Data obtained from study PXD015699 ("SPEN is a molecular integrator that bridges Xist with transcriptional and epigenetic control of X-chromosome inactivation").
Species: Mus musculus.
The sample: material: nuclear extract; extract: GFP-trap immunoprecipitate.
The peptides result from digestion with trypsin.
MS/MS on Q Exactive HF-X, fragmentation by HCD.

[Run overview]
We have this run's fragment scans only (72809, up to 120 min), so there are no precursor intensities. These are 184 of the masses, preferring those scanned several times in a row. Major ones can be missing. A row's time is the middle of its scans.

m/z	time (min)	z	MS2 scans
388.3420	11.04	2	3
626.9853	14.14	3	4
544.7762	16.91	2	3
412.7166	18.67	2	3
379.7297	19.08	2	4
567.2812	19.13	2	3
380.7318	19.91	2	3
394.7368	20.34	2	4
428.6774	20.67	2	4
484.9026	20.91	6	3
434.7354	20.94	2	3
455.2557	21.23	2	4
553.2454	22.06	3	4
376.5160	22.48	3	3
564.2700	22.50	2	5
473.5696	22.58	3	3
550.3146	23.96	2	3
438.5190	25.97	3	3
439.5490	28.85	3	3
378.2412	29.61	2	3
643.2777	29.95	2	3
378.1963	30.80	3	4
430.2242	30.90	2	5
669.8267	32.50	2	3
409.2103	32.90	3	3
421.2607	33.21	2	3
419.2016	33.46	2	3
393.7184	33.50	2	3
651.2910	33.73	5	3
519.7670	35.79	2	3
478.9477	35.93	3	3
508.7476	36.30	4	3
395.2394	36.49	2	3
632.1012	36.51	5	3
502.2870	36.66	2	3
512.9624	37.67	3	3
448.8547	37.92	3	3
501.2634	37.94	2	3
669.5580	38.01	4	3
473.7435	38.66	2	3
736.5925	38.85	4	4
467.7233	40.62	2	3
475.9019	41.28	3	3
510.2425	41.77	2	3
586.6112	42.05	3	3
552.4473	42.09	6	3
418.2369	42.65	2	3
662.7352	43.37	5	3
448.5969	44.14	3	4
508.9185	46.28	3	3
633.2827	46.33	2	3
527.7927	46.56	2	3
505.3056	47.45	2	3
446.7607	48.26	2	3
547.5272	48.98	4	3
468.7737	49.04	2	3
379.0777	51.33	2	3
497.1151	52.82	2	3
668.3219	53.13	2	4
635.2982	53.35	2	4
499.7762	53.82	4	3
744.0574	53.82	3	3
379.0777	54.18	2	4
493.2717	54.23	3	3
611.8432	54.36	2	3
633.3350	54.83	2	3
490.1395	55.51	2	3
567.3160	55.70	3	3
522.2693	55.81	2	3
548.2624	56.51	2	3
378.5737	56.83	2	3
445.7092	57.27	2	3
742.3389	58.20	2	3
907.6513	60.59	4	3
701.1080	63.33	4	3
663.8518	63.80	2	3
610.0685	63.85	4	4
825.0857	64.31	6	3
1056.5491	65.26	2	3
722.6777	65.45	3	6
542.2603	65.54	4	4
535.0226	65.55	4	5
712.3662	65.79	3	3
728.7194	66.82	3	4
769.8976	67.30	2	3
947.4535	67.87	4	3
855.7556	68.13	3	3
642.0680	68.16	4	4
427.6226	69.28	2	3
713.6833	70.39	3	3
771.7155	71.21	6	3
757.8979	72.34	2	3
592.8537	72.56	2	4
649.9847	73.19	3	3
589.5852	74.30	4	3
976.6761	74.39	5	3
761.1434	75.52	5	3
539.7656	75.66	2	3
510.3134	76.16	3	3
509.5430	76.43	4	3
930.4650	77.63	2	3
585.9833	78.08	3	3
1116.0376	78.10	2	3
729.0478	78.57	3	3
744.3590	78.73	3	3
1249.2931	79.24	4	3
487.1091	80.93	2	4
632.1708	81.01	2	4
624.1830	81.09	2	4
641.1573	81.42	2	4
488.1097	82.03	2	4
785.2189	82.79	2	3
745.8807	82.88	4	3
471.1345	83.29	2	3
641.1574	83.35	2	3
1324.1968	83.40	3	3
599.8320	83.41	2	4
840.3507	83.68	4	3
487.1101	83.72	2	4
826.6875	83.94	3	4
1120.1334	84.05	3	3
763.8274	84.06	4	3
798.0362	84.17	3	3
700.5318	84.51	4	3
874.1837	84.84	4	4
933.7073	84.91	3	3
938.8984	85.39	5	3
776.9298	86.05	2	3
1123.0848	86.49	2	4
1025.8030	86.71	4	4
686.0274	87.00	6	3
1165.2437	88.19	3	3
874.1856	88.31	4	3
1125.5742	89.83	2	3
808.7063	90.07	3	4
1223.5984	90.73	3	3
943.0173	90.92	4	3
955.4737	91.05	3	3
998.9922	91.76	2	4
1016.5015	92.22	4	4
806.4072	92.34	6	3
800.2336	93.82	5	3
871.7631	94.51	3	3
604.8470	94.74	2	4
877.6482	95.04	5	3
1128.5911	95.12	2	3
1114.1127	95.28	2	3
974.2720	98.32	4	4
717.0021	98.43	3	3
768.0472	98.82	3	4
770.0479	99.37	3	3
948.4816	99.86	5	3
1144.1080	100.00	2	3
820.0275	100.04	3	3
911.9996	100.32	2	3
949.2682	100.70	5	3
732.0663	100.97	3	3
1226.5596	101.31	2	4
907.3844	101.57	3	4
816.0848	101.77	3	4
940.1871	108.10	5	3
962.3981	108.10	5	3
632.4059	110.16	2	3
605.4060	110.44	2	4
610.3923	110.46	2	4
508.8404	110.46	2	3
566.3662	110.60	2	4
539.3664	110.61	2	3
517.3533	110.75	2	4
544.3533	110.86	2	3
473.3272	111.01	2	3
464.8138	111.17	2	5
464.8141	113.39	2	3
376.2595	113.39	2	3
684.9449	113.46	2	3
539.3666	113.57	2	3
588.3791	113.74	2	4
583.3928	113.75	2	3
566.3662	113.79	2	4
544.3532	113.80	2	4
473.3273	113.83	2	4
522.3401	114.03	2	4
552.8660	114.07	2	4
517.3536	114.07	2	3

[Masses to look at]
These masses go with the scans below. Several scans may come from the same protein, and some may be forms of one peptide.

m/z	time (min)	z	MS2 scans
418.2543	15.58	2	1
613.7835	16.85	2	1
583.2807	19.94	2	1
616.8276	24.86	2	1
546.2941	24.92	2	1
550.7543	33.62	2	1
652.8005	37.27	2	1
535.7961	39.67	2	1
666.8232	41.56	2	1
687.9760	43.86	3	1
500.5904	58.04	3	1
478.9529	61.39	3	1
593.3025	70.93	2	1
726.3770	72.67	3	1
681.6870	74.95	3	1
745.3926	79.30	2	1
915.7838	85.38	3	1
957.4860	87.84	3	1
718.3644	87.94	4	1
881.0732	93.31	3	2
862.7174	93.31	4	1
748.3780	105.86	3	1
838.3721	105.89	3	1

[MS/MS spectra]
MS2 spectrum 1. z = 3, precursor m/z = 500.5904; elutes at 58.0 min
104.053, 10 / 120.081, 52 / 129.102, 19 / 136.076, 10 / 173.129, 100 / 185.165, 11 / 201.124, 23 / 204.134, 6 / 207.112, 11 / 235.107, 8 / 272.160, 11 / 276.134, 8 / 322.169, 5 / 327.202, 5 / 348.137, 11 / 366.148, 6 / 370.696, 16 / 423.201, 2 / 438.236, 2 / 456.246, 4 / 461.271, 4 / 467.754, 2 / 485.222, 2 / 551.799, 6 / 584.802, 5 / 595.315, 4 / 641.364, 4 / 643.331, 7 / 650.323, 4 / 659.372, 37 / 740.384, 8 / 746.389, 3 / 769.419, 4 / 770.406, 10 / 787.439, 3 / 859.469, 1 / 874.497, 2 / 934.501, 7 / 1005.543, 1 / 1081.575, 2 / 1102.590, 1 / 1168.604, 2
Likeliest peptide: SIMSFFQPTKEGK
Probability correct: 99%
Could also be: nothing close
Fragment ions: {"Imm-M": 104.053, "Imm-F": 120.081, "y1-H2O": 129.102, "a2": 173.129, "b2": 201.124, "y2": 204.134, "internal SF-CO": 207.112, "internal SF": 235.107, "internal FQ": 276.134, "internal PTK": 327.202, "internal MSF-H2O": 348.137, "internal MSF": 366.148, "internal FFQ": 423.201, "internal PTKE": 456.246, "y4": 461.271, "y8^2": 467.754, "y10^2": 584.802, "y6-H2O": 641.364, "y11^2": 650.323, "y6": 659.372, "y7-H2O": 769.419, "y7-NH3": 770.406, "y7": 787.439, "y8": 934.501, "y9": 1081.575, "y10": 1168.604}

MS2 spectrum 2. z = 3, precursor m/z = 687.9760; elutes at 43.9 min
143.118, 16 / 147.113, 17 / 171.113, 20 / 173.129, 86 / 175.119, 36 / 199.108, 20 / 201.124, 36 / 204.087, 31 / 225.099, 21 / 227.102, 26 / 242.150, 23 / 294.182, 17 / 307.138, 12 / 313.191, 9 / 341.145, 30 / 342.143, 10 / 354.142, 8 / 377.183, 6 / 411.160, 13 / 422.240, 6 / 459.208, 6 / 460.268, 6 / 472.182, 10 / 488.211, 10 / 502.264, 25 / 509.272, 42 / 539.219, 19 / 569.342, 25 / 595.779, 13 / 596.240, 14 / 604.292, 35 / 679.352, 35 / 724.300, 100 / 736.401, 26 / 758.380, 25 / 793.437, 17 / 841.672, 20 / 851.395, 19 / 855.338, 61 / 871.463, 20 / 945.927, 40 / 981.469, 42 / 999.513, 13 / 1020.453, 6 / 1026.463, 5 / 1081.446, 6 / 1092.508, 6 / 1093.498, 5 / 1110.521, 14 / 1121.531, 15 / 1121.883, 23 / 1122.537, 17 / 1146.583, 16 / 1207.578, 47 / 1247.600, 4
Likeliest peptide: SHGEQGQMPENMQVSQFK
Probability correct: 99%
Could also be: nothing close
Fragment ions: {"y1": 147.113, "internal PE-CO": 199.108, "b2": 225.099, "internal PE": 227.102, "y2": 294.182, "internal PEN": 341.145, "b7-NH3^2": 354.142, "b4": 411.160, "y3": 422.240, "internal MPEN": 472.182, "y4": 509.272, "b5": 539.219, "y10-NH3^2": 595.779, "b6": 596.240, "y10^2": 604.292, "b7": 724.300, "y6": 736.401, "b8": 855.338, "y8": 981.469, "b10": 1081.446, "y9-H2O": 1092.508, "y9-NH3": 1093.498, "y9": 1110.521, "y10": 1207.578}

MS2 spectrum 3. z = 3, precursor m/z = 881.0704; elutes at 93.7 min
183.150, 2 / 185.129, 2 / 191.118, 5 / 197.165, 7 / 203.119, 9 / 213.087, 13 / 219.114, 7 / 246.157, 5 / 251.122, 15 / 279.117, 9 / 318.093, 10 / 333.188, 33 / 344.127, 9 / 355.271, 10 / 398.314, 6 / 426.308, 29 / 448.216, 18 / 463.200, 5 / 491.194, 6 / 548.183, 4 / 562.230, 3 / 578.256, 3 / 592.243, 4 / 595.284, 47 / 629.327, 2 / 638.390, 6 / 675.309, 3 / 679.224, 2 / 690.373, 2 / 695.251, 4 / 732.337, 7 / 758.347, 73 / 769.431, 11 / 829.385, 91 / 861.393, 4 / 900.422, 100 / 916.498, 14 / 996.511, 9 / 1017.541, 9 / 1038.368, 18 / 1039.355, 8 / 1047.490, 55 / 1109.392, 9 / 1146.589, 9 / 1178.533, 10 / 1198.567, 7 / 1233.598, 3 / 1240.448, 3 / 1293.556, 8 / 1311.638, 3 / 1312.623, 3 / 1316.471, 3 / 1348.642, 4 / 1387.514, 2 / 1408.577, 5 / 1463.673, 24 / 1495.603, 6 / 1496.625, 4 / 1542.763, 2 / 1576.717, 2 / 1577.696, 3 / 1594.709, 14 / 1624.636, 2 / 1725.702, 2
Likeliest peptide: KILAPDMFTESDDMFAAYFDSAR
Probability correct: 99%
Could also be: nothing close
Fragment ions: {"internal LA": 185.129, "internal FA-CO": 191.118, "internal PD": 213.087, "internal FA": 219.114, "y2": 246.157, "internal MF-CO": 251.122, "internal MF": 279.117, "internal SDD": 318.093, "y3": 333.188, "internal PDM": 344.127, "b3": 355.271, "a4": 398.314, "b4": 426.308, "y4": 448.216, "internal PDMF": 491.194, "y5-NH3": 578.256, "internal PDMFT": 592.243, "y5": 595.284, "b6": 638.390, "b13^2": 732.337, "y6": 758.347, "b7": 769.431, "y7": 829.385, "y8": 900.422, "b8": 916.498, "b9": 1017.541, "y9": 1047.490, "b10": 1146.589, "y10": 1178.533, "y11": 1293.556, "b12": 1348.642, "y12": 1408.577, "b13": 1463.673, "y13": 1495.603, "b14-H2O": 1576.717, "b14-NH3": 1577.696, "b14": 1594.709, "y15": 1725.702}

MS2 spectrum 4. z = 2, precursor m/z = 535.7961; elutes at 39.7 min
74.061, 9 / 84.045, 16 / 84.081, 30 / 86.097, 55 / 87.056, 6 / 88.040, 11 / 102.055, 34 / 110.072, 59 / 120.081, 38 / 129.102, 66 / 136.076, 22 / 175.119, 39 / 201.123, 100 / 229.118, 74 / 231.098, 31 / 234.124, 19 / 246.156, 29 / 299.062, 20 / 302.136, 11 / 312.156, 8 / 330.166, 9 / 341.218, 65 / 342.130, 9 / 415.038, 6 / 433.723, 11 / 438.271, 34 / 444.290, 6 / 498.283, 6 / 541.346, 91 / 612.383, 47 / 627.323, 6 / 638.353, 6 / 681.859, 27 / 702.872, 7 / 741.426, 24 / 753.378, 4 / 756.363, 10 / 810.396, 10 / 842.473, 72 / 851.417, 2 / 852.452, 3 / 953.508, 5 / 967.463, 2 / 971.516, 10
Likeliest peptide: VETEAPGLVR
Probability correct: 99%
Could also be: nothing close
Fragment ions: {"Imm-T": 74.061, "Imm-E-H2O": 84.045, "Imm-L/I": 86.097, "Imm-E": 102.055, "y1": 175.119, "a2": 201.123, "b2": 229.118, "internal ET": 231.098, "internal TEA": 302.136, "b3-H2O": 312.156, "b3": 330.166, "y4": 444.290, "y5": 541.346, "y6": 612.383, "y7": 741.426, "y8": 842.473, "y9-H2O": 953.508, "y9": 971.516}

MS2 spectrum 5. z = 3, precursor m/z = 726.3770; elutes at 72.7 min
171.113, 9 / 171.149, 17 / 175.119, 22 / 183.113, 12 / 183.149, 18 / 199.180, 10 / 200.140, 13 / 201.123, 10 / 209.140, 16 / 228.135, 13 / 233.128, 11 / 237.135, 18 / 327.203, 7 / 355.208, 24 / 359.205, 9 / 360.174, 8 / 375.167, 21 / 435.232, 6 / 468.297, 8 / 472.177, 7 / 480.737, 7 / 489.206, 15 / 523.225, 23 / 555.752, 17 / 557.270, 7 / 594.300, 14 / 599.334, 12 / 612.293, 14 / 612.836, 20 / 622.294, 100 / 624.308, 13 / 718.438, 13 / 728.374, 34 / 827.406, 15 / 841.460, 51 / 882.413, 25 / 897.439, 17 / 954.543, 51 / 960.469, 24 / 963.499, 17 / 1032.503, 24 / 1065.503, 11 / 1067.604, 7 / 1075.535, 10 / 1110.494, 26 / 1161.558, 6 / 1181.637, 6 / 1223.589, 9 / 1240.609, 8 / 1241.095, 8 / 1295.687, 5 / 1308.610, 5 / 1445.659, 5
Likeliest peptide: HVNGDVPYNNLLIEMLHAK
Probability correct: 99%
Could also be: nothing close
Fragment ions: {"y2-H2O": 200.140, "y2-NH3": 201.123, "a2": 209.140, "internal NL": 228.135, "b2": 237.135, "y3": 355.208, "b7^2": 360.174, "internal PYN": 375.167, "y4": 468.297, "internal PYNN": 489.206, "b5": 523.225, "b10^2": 555.752, "a6": 594.300, "y5": 599.334, "b11^2": 612.293, "b6": 622.294, "y6": 728.374, "y7": 841.460, "b8": 882.413, "y8": 954.543, "b10": 1110.494, "b11": 1223.589}

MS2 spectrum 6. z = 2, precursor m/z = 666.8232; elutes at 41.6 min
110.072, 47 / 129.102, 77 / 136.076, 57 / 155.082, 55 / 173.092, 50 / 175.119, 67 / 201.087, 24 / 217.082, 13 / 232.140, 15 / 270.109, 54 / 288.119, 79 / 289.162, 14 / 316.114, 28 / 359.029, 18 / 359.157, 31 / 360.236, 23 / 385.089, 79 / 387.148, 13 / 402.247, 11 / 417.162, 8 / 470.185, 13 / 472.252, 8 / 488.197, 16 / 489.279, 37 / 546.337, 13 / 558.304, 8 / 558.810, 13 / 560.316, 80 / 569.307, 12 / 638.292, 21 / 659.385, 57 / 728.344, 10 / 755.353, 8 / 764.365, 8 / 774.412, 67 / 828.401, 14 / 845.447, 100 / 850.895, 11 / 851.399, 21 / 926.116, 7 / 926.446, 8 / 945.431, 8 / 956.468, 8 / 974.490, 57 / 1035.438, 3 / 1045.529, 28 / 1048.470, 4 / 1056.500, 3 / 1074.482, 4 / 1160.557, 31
Likeliest peptide: ATDAEADVASLNR
Probability correct: 99%
Could also be: nothing close
Fragment ions: {"b2-H2O": 155.082, "b2": 173.092, "y1": 175.119, "internal AE": 201.087, "internal TD": 217.082, "b3-H2O": 270.109, "b3": 288.119, "y2": 289.162, "internal DAE": 316.114, "b4": 359.157, "y3": 402.247, "internal TDAE": 417.162, "b5-H2O": 470.185, "y4-NH3": 472.252, "b5": 488.197, "y4": 489.279, "y5": 560.316, "y6": 659.385, "y7": 774.412, "y8": 845.447, "y9": 974.490, "y10": 1045.529, "y11": 1160.557}

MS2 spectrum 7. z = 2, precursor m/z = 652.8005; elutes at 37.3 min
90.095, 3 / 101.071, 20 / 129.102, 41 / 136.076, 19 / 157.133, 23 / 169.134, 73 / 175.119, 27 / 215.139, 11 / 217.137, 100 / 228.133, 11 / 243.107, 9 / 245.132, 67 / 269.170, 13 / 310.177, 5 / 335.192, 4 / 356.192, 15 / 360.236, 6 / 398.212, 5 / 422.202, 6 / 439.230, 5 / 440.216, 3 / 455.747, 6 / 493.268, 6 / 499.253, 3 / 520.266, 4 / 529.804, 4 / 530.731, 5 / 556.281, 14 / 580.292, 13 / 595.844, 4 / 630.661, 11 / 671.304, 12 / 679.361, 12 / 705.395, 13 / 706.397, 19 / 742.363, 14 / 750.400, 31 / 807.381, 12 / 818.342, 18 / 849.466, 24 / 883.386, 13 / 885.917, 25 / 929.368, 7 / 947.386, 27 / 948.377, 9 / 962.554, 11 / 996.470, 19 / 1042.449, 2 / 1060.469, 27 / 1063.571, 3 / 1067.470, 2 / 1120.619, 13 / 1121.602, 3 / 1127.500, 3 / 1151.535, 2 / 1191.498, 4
Likeliest peptide: LMIEM(ox)DGTENK(+8)
Probability correct: 99%
Could also be: nothing close
Fragment ions: {"a2": 217.137, "b2": 245.132, "y2": 269.170, "y3": 398.212, "y4": 499.253, "y9^2": 530.731, "y5": 556.281, "y6": 671.304, "y7": 818.342, "y8-CH4SO": 883.386, "y8-H2O": 929.368, "y8": 947.386, "y9-CH4SO": 996.470, "y9-H2O": 1042.449, "y9": 1060.469, "y10": 1191.498}

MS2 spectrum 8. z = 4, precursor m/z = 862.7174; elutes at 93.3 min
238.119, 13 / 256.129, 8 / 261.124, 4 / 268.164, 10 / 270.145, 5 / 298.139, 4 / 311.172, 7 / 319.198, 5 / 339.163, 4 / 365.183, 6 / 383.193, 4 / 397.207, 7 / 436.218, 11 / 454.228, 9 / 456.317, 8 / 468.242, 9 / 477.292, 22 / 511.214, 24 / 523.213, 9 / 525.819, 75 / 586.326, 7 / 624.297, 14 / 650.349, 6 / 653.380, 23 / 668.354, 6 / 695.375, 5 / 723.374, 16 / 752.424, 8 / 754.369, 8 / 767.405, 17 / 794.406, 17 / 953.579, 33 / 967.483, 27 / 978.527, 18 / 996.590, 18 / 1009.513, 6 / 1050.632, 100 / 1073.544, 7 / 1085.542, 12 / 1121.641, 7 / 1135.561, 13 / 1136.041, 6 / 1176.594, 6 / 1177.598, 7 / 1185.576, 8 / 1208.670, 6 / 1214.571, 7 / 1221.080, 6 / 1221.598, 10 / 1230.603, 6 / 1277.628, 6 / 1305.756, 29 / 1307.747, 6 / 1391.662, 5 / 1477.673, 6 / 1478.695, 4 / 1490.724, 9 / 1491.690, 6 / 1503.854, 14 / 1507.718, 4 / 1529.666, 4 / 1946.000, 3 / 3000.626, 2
Likeliest peptide: AEPVASLNANPPNSDLVALAPTPSAPPPTLALVSR
Probability correct: 90%
Could also be: nothing close
Fragment ions: {"internal PSA-H2O": 238.119, "internal PSA": 256.129, "internal PVA": 268.164, "a3": 270.145, "b3": 298.139, "internal PTPS": 383.193, "b4": 397.207, "internal PTPSA": 454.228, "b5": 468.242, "y9^2": 477.292, "internal PPNSD": 511.214, "y10^2": 525.819, "internal PPNSDL": 624.297, "b7-H2O": 650.349, "y13^2": 653.380, "b7": 668.354, "y15^2": 752.424, "y9": 953.579, "b10": 967.483, "y10": 1050.632, "y13": 1305.756, "b15": 1477.673, "y15": 1503.854}

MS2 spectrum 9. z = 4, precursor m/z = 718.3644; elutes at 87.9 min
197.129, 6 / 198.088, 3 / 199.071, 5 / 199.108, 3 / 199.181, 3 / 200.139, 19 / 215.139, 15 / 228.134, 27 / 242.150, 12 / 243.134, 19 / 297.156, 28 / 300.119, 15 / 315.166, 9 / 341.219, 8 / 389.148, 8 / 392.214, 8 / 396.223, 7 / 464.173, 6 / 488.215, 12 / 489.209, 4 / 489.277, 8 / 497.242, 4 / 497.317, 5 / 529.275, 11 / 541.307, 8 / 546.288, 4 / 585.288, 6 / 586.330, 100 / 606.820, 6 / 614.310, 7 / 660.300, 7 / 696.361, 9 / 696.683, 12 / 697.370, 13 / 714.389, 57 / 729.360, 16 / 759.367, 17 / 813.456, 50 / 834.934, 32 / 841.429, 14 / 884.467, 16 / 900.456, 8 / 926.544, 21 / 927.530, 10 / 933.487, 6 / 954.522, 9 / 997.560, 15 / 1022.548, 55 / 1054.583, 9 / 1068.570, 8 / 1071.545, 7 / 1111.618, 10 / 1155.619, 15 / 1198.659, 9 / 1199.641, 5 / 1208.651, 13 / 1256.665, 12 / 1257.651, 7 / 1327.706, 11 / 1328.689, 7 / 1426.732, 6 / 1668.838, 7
Likeliest peptide: LEAMSQVIQAMPSDLTSAIQNIHSASK
Probability correct: 90%
Could also be: nothing close
Fragment ions: {"a2": 215.139, "b2": 243.134, "internal SQV-H2O": 297.156, "internal PSD": 300.119, "internal SQV": 315.166, "internal QVI": 341.219, "y4": 392.214, "y5": 529.275, "b6": 660.300, "b7": 759.367, "y16^2": 834.934, "y8": 884.467, "y17^2": 900.456, "y9": 997.560, "y10": 1068.570, "b10": 1071.545, "y11": 1155.619, "y12": 1256.665, "y16": 1668.838}

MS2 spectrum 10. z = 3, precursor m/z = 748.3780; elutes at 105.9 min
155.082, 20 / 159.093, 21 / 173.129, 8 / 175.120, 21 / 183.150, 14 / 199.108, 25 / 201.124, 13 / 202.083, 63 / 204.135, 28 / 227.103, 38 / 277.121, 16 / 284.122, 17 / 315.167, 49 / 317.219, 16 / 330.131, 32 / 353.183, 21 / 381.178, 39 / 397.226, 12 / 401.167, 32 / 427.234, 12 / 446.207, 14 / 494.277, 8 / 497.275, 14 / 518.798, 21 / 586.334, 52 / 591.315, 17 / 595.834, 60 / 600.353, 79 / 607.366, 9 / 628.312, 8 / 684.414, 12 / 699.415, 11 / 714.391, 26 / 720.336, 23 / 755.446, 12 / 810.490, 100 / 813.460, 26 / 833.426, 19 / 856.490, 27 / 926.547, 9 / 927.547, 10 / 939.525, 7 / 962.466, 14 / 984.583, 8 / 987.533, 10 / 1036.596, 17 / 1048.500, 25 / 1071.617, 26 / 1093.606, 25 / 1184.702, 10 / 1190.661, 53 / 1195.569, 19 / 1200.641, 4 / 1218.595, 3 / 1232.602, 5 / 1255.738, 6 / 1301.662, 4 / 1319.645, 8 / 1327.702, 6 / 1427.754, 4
Likeliest peptide: SNLMMSLFEPGPEPLPWLGK
Probability correct: 99%
Could also be: nothing close
Fragment ions: {"internal PG": 155.082, "Imm-W": 159.093, "internal SL-CO": 173.129, "internal EP-CO": 199.108, "internal SL": 201.124, "b2": 202.083, "y2": 204.135, "internal EP": 227.103, "internal FE": 277.121, "b3": 315.167, "y3": 317.219, "internal EPGP": 381.178, "internal LPW": 397.226, "b4": 446.207, "internal PLPW": 494.277, "y9^2": 518.798, "internal PGPEPL": 591.315, "y11^2": 595.834, "y5": 600.353, "internal PLPWL": 607.366, "y7": 810.490, "y8": 939.525, "y9": 1036.596, "y10": 1093.606, "y11": 1190.661}

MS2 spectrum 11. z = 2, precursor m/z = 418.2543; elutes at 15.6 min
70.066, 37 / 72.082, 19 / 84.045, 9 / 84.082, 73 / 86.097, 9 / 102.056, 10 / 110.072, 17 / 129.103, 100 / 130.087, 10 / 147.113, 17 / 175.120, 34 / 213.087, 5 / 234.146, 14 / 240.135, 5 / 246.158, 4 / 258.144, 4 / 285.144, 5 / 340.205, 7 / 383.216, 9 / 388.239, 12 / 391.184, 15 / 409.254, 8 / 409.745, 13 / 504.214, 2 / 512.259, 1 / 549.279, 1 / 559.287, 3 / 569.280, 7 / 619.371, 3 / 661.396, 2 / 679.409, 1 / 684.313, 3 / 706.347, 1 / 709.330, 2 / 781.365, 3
Likeliest peptide: unknown

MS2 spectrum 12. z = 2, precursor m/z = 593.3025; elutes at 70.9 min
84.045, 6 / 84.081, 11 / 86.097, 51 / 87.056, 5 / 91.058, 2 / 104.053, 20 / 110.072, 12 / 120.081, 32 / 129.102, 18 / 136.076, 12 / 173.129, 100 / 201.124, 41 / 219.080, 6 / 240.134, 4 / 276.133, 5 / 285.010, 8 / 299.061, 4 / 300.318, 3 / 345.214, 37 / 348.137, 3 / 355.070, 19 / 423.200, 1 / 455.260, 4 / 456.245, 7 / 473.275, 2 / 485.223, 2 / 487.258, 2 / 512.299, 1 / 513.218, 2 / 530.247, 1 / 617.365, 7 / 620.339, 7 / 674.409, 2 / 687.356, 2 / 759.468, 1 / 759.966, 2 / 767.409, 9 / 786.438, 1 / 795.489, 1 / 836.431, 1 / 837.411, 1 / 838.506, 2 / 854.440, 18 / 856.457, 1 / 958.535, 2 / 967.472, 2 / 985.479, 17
Relative to scan 1, this peptide measures about 314.16 Da lighter. Recurring here: scan 1's b2. Moved by the same mass: scan 1's y6 to 345.214 (y3 here), y7 to 473.275 (y4 here), y8 to 620.339 (y5 here), y9 to 767.409 (y6 here), y10 to 854.440 (y7 here).
Likeliest peptide: SIMSFFQPTK
Probability correct: 99%
Could also be: nothing close
Fragment ions: {"Imm-Q-NH3": 84.045, "Imm-K-NH3": 84.081, "Imm-L/I": 86.097, "Imm-M": 104.053, "Imm-F": 120.081, "y1-H2O": 129.102, "a2": 173.129, "b2": 201.124, "internal MS": 219.080, "internal FQ": 276.133, "y3": 345.214, "internal FFQ": 423.200, "y4-H2O": 455.260, "y4-NH3": 456.245, "y4": 473.275, "internal MSFF": 513.218, "y5": 620.339, "y6": 767.409, "y7-H2O": 836.431, "y7-NH3": 837.411, "y7": 854.440, "y8-H2O": 967.472, "y8": 985.479}

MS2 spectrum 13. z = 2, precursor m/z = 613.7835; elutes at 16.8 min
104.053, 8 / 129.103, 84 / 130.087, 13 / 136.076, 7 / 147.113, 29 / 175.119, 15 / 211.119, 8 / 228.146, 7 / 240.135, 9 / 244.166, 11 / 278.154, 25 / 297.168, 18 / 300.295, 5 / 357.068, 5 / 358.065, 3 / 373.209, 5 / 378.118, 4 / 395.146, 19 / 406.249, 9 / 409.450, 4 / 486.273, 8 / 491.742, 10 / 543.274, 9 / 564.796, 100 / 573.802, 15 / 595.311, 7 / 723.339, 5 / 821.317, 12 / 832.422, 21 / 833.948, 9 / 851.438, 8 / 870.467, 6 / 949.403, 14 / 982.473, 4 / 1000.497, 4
Likeliest peptide: ARS(ph)PAEEKMK
Probability correct: 99%
Could also be: nothing close
Fragment ions: {"Imm-M": 104.053, "y1-H2O": 129.103, "y1-NH3": 130.087, "y1": 147.113, "b2-NH3": 211.119, "b2": 228.146, "y2": 278.154, "b3-H3PO4": 297.168, "b3-NH3": 378.118, "b3": 395.146, "y3": 406.249, "b9-H3PO4^2": 491.742, "precursor-H3PO4^2": 564.796, "b7-H3PO4": 723.339, "b7": 821.317, "y7": 832.422, "b8-H3PO4": 851.438, "b8": 949.403, "b9-H3PO4": 982.473}

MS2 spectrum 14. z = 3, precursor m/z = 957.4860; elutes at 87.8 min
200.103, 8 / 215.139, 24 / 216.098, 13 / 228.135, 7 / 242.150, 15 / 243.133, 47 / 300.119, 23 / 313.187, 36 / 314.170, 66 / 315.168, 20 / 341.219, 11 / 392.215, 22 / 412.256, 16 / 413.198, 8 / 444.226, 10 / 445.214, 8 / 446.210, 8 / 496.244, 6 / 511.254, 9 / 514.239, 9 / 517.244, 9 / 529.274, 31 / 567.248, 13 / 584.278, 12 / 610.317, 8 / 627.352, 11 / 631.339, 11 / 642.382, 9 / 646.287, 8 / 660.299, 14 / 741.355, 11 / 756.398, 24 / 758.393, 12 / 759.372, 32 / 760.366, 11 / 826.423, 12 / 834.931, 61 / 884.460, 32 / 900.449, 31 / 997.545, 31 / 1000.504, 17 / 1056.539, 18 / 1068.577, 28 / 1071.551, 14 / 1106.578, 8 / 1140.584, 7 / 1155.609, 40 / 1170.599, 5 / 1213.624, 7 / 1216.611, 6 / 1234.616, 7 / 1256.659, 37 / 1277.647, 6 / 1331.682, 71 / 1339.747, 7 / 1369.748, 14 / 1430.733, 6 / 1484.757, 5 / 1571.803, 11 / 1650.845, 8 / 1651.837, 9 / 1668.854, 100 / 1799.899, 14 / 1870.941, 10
The same neutral mass as scan 9, in a different charge state and at about the same time. Recurring here: that scan's y8, y9, y10, y11, y12, y16, y16^2 and y17^2.
Likeliest peptide: LEAMSQVIQAMPSDLTSAIQNIHSASK
Probability correct: 99%
Could also be: nothing close
Fragment ions: {"internal QA": 200.103, "a2": 215.139, "internal SQ": 216.098, "internal QV": 228.135, "internal IQ": 242.150, "b2": 243.133, "internal PSD": 300.119, "internal IQA": 313.187, "b3": 314.170, "internal SQV": 315.168, "internal QVI": 341.219, "y4": 392.215, "internal VIQA": 412.256, "internal IQAM": 444.226, "b4": 445.214, "internal MSQV": 446.210, "b5-H2O": 514.239, "y5": 529.274, "b6": 660.299, "b7-H2O": 741.355, "y7": 756.398, "b7": 759.372, "y16-NH3^2": 826.423, "y16^2": 834.931, "y8": 884.460, "y17^2": 900.449, "y9": 997.545, "b9": 1000.504, "y20^2": 1056.539, "y10": 1068.577, "b10": 1071.551, "y11": 1155.609, "y23^2": 1213.624, "y12": 1256.659, "y13": 1369.748, "y14": 1484.757, "y15": 1571.803, "y16-H2O": 1650.845, "y16-NH3": 1651.837, "y16": 1668.854, "y17": 1799.899, "y18": 1870.941}

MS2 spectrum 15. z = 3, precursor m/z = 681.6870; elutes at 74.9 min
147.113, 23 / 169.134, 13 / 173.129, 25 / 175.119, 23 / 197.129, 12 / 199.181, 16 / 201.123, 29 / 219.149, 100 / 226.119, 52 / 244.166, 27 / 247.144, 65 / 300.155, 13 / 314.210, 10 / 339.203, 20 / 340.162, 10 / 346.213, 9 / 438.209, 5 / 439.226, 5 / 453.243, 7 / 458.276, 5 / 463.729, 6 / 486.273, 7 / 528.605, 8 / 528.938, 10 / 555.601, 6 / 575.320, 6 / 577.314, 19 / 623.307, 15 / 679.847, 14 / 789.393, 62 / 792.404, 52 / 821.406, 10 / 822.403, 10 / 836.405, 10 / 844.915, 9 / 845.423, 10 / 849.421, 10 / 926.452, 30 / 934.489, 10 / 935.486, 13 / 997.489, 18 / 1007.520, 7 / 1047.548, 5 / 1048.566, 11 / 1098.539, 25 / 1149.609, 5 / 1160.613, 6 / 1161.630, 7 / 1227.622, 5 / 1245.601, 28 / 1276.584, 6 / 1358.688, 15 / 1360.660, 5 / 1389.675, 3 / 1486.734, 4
Likeliest peptide: FVVNPQIFTAHPDTMLGR
Probability correct: 99%
Could also be: nothing close
Fragment ions: {"y1": 175.119, "a2": 219.149, "internal PQ": 226.119, "b2": 247.144, "internal PQI": 339.203, "internal NPQ": 340.162, "b3": 346.213, "internal NPQI": 453.243, "y8^2": 463.729, "internal PQIF": 486.273, "y5": 577.314, "y11^2": 623.307, "y12^2": 679.847, "y7": 789.393, "y14^2": 792.404, "y15^2": 849.421, "y8": 926.452, "y9": 997.489, "y10": 1098.539, "y11": 1245.601, "y12": 1358.688}

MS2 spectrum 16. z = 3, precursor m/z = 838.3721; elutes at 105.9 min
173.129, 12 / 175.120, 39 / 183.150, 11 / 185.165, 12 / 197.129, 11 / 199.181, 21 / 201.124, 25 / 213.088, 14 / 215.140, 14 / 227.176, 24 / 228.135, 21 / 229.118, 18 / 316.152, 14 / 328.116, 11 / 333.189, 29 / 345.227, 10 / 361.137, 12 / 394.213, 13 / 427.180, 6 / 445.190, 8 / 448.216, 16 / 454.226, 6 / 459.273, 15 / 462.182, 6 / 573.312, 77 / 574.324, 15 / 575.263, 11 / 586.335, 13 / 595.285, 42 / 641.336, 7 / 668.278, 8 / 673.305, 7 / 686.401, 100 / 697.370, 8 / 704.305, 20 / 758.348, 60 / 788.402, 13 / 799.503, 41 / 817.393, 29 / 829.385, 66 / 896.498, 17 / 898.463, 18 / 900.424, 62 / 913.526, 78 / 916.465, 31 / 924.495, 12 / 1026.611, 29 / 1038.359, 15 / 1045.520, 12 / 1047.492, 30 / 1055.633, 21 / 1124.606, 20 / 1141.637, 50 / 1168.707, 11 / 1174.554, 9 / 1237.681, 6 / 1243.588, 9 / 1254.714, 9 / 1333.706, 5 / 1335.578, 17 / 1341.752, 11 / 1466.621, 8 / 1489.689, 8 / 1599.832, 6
Relative to scan 3, this peptide measures about 128.09 Da lighter. Shared peaks include scan 3's y3, y4, y5, y6, y7, y8 and y9. Moved by the same mass: that scan's b3 to 227.176 (b2 here), b7 to 641.336 (b6 here), b8 to 788.402 (b7 here), b13 to 1335.578 (b12 here), b14 to 1466.621 (b13 here).
Likeliest peptide: ILAPDMFTESDDMFAAYFDSAR
Probability correct: 99%
Could also be: nothing close
Fragment ions: {"y1": 175.120, "a2": 199.181, "b2": 227.176, "y3": 333.189, "y4": 448.216, "y5": 595.285, "b6": 641.336, "y6": 758.348, "b7": 788.402, "y7": 829.385, "y8": 900.424, "y9": 1047.492, "b12": 1335.578, "b13": 1466.621}

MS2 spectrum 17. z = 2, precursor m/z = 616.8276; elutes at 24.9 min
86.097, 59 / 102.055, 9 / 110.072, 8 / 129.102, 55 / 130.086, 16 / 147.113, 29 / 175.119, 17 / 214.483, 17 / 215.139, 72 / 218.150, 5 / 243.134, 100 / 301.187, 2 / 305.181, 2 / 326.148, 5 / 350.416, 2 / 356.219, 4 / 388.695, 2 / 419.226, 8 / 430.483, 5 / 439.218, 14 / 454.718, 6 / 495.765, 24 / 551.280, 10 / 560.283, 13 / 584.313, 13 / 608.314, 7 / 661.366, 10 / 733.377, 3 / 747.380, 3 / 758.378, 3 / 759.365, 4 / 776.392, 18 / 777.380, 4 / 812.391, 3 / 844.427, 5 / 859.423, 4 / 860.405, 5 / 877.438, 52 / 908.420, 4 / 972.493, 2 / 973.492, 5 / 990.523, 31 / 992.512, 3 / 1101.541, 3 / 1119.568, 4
Likeliest peptide: LEITDNKNSAK
Probability correct: 99%
Could also be: nothing close
Fragment ions: {"Imm-L/I": 86.097, "Imm-E": 102.055, "y1-H2O": 129.102, "y1-NH3": 130.086, "y1": 147.113, "a2": 215.139, "y2": 218.150, "b2": 243.134, "y3": 305.181, "b3": 356.219, "y7^2": 388.695, "y4": 419.226, "y8^2": 439.218, "y9^2": 495.765, "y10-H2O^2": 551.280, "y10^2": 560.283, "precursor-NH3^2": 608.314, "y6": 661.366, "y7-H2O": 758.378, "y7-NH3": 759.365, "y7": 776.392, "y8-H2O": 859.423, "y8-NH3": 860.405, "y8": 877.438, "y9-NH3": 973.492, "y9": 990.523, "y10": 1119.568}

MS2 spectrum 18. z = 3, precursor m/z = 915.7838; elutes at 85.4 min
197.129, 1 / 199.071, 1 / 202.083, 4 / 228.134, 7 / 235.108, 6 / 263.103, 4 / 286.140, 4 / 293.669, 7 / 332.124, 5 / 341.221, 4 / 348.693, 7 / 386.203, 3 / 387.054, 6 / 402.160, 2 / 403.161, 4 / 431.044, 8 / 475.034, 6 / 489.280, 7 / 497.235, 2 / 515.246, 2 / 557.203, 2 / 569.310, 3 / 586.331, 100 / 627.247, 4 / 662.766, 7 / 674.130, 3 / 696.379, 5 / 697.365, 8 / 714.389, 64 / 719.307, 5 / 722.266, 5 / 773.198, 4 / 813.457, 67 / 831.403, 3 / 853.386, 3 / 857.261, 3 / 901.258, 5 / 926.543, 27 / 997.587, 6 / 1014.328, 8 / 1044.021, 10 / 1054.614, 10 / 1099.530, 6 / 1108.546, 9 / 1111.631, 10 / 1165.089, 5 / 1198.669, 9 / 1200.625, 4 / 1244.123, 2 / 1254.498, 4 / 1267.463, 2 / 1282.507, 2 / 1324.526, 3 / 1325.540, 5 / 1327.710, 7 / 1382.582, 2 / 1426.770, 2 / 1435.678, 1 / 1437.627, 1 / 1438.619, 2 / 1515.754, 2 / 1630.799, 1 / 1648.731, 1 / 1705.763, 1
Likeliest peptide: VEGMVALVQLGPEWHGMLYSQADSK
Probability correct: 60%
Could also be: nothing close
Fragment ions: {"b3": 286.140, "y15^2": 853.386, "y21^2": 1165.089, "y14": 1648.731, "y15": 1705.763}

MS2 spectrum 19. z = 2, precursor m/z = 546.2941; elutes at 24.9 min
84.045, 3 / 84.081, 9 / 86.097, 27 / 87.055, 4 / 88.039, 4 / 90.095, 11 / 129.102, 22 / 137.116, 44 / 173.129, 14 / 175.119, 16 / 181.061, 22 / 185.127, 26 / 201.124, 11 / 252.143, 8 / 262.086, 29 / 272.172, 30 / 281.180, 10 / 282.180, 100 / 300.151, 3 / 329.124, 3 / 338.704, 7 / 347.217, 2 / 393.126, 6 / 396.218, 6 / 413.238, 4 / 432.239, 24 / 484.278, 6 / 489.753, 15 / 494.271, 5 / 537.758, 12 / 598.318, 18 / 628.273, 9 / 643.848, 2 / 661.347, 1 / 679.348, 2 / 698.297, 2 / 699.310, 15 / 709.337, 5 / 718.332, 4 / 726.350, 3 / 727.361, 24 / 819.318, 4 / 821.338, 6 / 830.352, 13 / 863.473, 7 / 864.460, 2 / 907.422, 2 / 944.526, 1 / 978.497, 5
Likeliest peptide: LDK(+8)ENALDR(+10)
Probability correct: 65%
Could also be: LDK(+8)ENAIDR(+10) - 30%
Fragment ions (first sequence): {"Imm-E-H2O": 84.045, "Imm-L/I": 86.097, "Imm-N": 87.055, "Imm-D": 88.039, "y1": 185.127, "a2": 201.124, "y2": 300.151, "b3-H2O": 347.217, "y3": 413.238, "y7^2": 432.239, "y4": 484.278, "y8^2": 489.753, "b4": 494.271, "y5": 598.318, "b6": 679.348, "y6": 727.361, "y7": 863.473, "y8": 978.497}

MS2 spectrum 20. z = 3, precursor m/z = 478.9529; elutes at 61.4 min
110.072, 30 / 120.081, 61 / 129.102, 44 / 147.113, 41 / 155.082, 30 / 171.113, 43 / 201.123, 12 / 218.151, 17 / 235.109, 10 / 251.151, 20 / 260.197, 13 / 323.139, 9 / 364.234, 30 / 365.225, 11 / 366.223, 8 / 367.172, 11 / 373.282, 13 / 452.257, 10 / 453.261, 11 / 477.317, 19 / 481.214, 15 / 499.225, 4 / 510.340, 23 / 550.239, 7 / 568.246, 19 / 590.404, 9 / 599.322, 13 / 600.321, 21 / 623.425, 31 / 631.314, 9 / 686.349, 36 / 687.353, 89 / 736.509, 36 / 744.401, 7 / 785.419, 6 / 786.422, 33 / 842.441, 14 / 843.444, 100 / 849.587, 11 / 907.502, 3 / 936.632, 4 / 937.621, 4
Likeliest peptide: QAANNSLLLHLLK
Probability correct: 99%
Could also be: nothing close
Fragment ions: {"Imm-H": 110.072, "y1-H2O": 129.102, "y1": 147.113, "y2": 260.197, "internal LLH": 364.234, "b4-H2O": 367.172, "y3": 373.282, "internal LLLH": 477.317, "b5-H2O": 481.214, "b5": 499.225, "y4": 510.340, "b6-H2O": 568.246, "y5": 623.425, "y6": 736.509, "y7": 849.587, "b9-H2O": 907.502, "y8": 936.632}

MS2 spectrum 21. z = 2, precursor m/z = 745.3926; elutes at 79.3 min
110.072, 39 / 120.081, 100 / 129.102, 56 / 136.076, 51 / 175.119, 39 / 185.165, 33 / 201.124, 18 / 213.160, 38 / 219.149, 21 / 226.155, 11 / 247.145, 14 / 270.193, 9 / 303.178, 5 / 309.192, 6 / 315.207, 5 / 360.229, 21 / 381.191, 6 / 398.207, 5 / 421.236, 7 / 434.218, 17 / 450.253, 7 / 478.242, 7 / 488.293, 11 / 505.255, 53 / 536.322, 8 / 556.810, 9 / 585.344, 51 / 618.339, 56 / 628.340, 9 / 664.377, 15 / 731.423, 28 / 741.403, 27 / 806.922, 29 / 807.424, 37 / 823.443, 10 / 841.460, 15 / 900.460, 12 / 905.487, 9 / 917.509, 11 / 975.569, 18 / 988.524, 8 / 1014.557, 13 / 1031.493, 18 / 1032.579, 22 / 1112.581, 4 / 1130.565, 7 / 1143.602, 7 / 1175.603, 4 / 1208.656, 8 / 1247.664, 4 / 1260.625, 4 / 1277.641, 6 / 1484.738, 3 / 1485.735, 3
Likeliest peptide: LVFVMEGEPPMLK
Probability correct: 99%
Could also be: nothing close
Fragment ions: {"Imm-F": 120.081, "y1-H2O": 129.102, "a2": 185.165, "b2": 213.160, "b3": 360.229, "y4": 488.293, "y5": 585.344, "y8": 900.460, "y9": 1031.493, "y10": 1130.565, "y11-NH3": 1260.625, "y11": 1277.641}
Probable second peptide in the scan: KPGDLSDELRISLGMPVGPNAHKVPPPWLIAMQR (5+), giving y1 175.119, b2 226.155, y2 303.178, b4 398.207, y3 434.218, y4 505.255, y5 618.339, y6 731.423, y7 917.509, y8 1014.557

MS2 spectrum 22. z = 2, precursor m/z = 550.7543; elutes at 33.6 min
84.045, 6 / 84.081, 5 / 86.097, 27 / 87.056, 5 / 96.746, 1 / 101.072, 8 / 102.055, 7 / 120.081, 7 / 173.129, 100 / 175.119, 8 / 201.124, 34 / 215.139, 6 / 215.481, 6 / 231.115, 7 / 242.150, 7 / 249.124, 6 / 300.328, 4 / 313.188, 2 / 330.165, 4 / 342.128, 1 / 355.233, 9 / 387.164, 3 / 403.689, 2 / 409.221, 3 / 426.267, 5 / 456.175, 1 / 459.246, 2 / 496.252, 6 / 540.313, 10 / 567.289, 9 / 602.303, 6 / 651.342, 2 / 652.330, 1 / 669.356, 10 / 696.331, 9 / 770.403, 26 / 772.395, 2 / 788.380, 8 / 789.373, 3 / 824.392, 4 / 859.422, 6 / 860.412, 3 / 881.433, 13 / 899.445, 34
Likeliest peptide: EFQEASYAR
Probability correct: 90%
Could also be: nothing close
Fragment ions: {"Imm-E-H2O": 84.045, "Imm-Q": 101.072, "a1": 102.055, "Imm-F": 120.081, "y1": 175.119, "a2": 249.124, "b3-H2O": 387.164, "y7-H2O^2": 403.689, "y3": 409.221, "y4": 496.252, "y5": 567.289, "y6": 696.331, "y7": 824.392}

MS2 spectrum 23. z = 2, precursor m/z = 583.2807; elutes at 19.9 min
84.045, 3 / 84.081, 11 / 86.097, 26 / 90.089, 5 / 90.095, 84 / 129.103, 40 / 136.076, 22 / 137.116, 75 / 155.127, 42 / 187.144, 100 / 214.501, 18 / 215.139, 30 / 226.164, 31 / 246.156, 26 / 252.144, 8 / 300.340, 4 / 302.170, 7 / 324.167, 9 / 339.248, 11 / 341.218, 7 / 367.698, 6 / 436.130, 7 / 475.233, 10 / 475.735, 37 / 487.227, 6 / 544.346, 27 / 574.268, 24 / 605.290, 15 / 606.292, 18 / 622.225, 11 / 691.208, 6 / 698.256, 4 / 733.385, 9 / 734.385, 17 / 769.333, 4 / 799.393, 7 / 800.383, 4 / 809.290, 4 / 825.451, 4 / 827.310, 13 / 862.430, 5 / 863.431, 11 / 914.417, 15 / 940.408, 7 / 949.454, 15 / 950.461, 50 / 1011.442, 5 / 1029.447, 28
Likeliest peptide: K(+8)DDTDDEIAK(+8)
Probability correct: 99%
Could also be: nothing close
Fragment ions: {"Imm-E-H2O": 84.045, "Imm-L/I": 86.097, "y1-H2O": 137.116, "y1": 155.127, "y2": 226.164, "b2": 252.144, "y3": 339.248, "y7": 799.393, "b7": 827.310, "y8": 914.417, "b8": 940.408, "b9": 1011.442, "y9": 1029.447}

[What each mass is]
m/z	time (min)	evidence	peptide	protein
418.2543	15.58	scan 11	no label	-
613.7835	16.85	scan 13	ARS(ph)PAEEKMK	Prp4k
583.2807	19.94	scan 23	K(+8)DDTDDEIAK(+8)	Canx
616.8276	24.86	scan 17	LEITDNKNSAK	Prp4k
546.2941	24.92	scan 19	LDK(+8)ENALDR(+10) (I or L uncertain)	Tpm2 (or a close relative)
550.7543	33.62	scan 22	EFQEASYAR	Phc1
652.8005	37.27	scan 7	LMIEM(ox)DGTENK(+8)	Eno1
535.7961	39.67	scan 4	VETEAPGLVR	Nr5a2
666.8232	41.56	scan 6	ATDAEADVASLNR	Tpm2 (or a close relative)
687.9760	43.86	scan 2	SHGEQGQMPENMQVSQFK	Nr5a2
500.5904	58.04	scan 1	SIMSFFQPTKEGK	Lig1
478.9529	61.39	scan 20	QAANNSLLLHLLK	Nrip1
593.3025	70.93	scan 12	SIMSFFQPTK	Lig1
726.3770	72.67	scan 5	HVNGDVPYNNLLIEMLHAK	Nr5a2
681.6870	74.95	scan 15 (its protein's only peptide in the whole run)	FVVNPQIFTAHPDTMLGR	Kctd20 (rests on one peptide)
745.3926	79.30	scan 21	LVFVMEGEPPMLK	Gen1
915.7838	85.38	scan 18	VEGMVALVQLGPEWHGMLYSQADSK (uncertain)	Ints14, if the peptide is right
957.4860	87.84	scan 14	LEAMSQVIQAMPSDLTSAIQNIHSASK	Nr5a2
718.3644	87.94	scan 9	LEAMSQVIQAMPSDLTSAIQNIHSASK	Nr5a2
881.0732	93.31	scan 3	KILAPDMFTESDDMFAAYFDSAR	Prp4k
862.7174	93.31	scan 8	AEPVASLNANPPNSDLVALAPTPSAPPPTLALVSR	Phc1
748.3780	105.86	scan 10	SNLMMSLFEPGPEPLPWLGK	Ints14
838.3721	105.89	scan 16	ILAPDMFTESDDMFAAYFDSAR	Prp4k

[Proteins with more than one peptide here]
- Scans 1 and 12: 2 peptides of DNA ligase 1 (Lig1, P37913). These scans cover residues 4-16 of its 916 residues.
- Scans 2, 4, 5, 9 and 14: 4 peptides of Nuclear receptor subfamily 5 group A member 2 (Nr5a2, P45448). These scans cover residues 66-93, 214-240 and 540-558 of its 560 residues.
- Scans 3, 13, 16 and 17: 4 peptides of Serine/threonine-protein kinase PRP4 homolog (Prp4k, Q61136). These scans cover residues 172-182, 256-265 and 626-648 of its 1007 residues.
- Scans 6 and 19: 2 peptides of Tropomyosin beta chain (Tpm2, P58774). These scans cover residues 13-21 and 78-90 of its 284 residues. Each could also come from a close relative.
- Scans 8 and 22: 2 peptides of Polyhomeotic-like protein 1 (Phc1, Q64028). These scans cover residues 689-723 and 850-858 of its 1010 residues.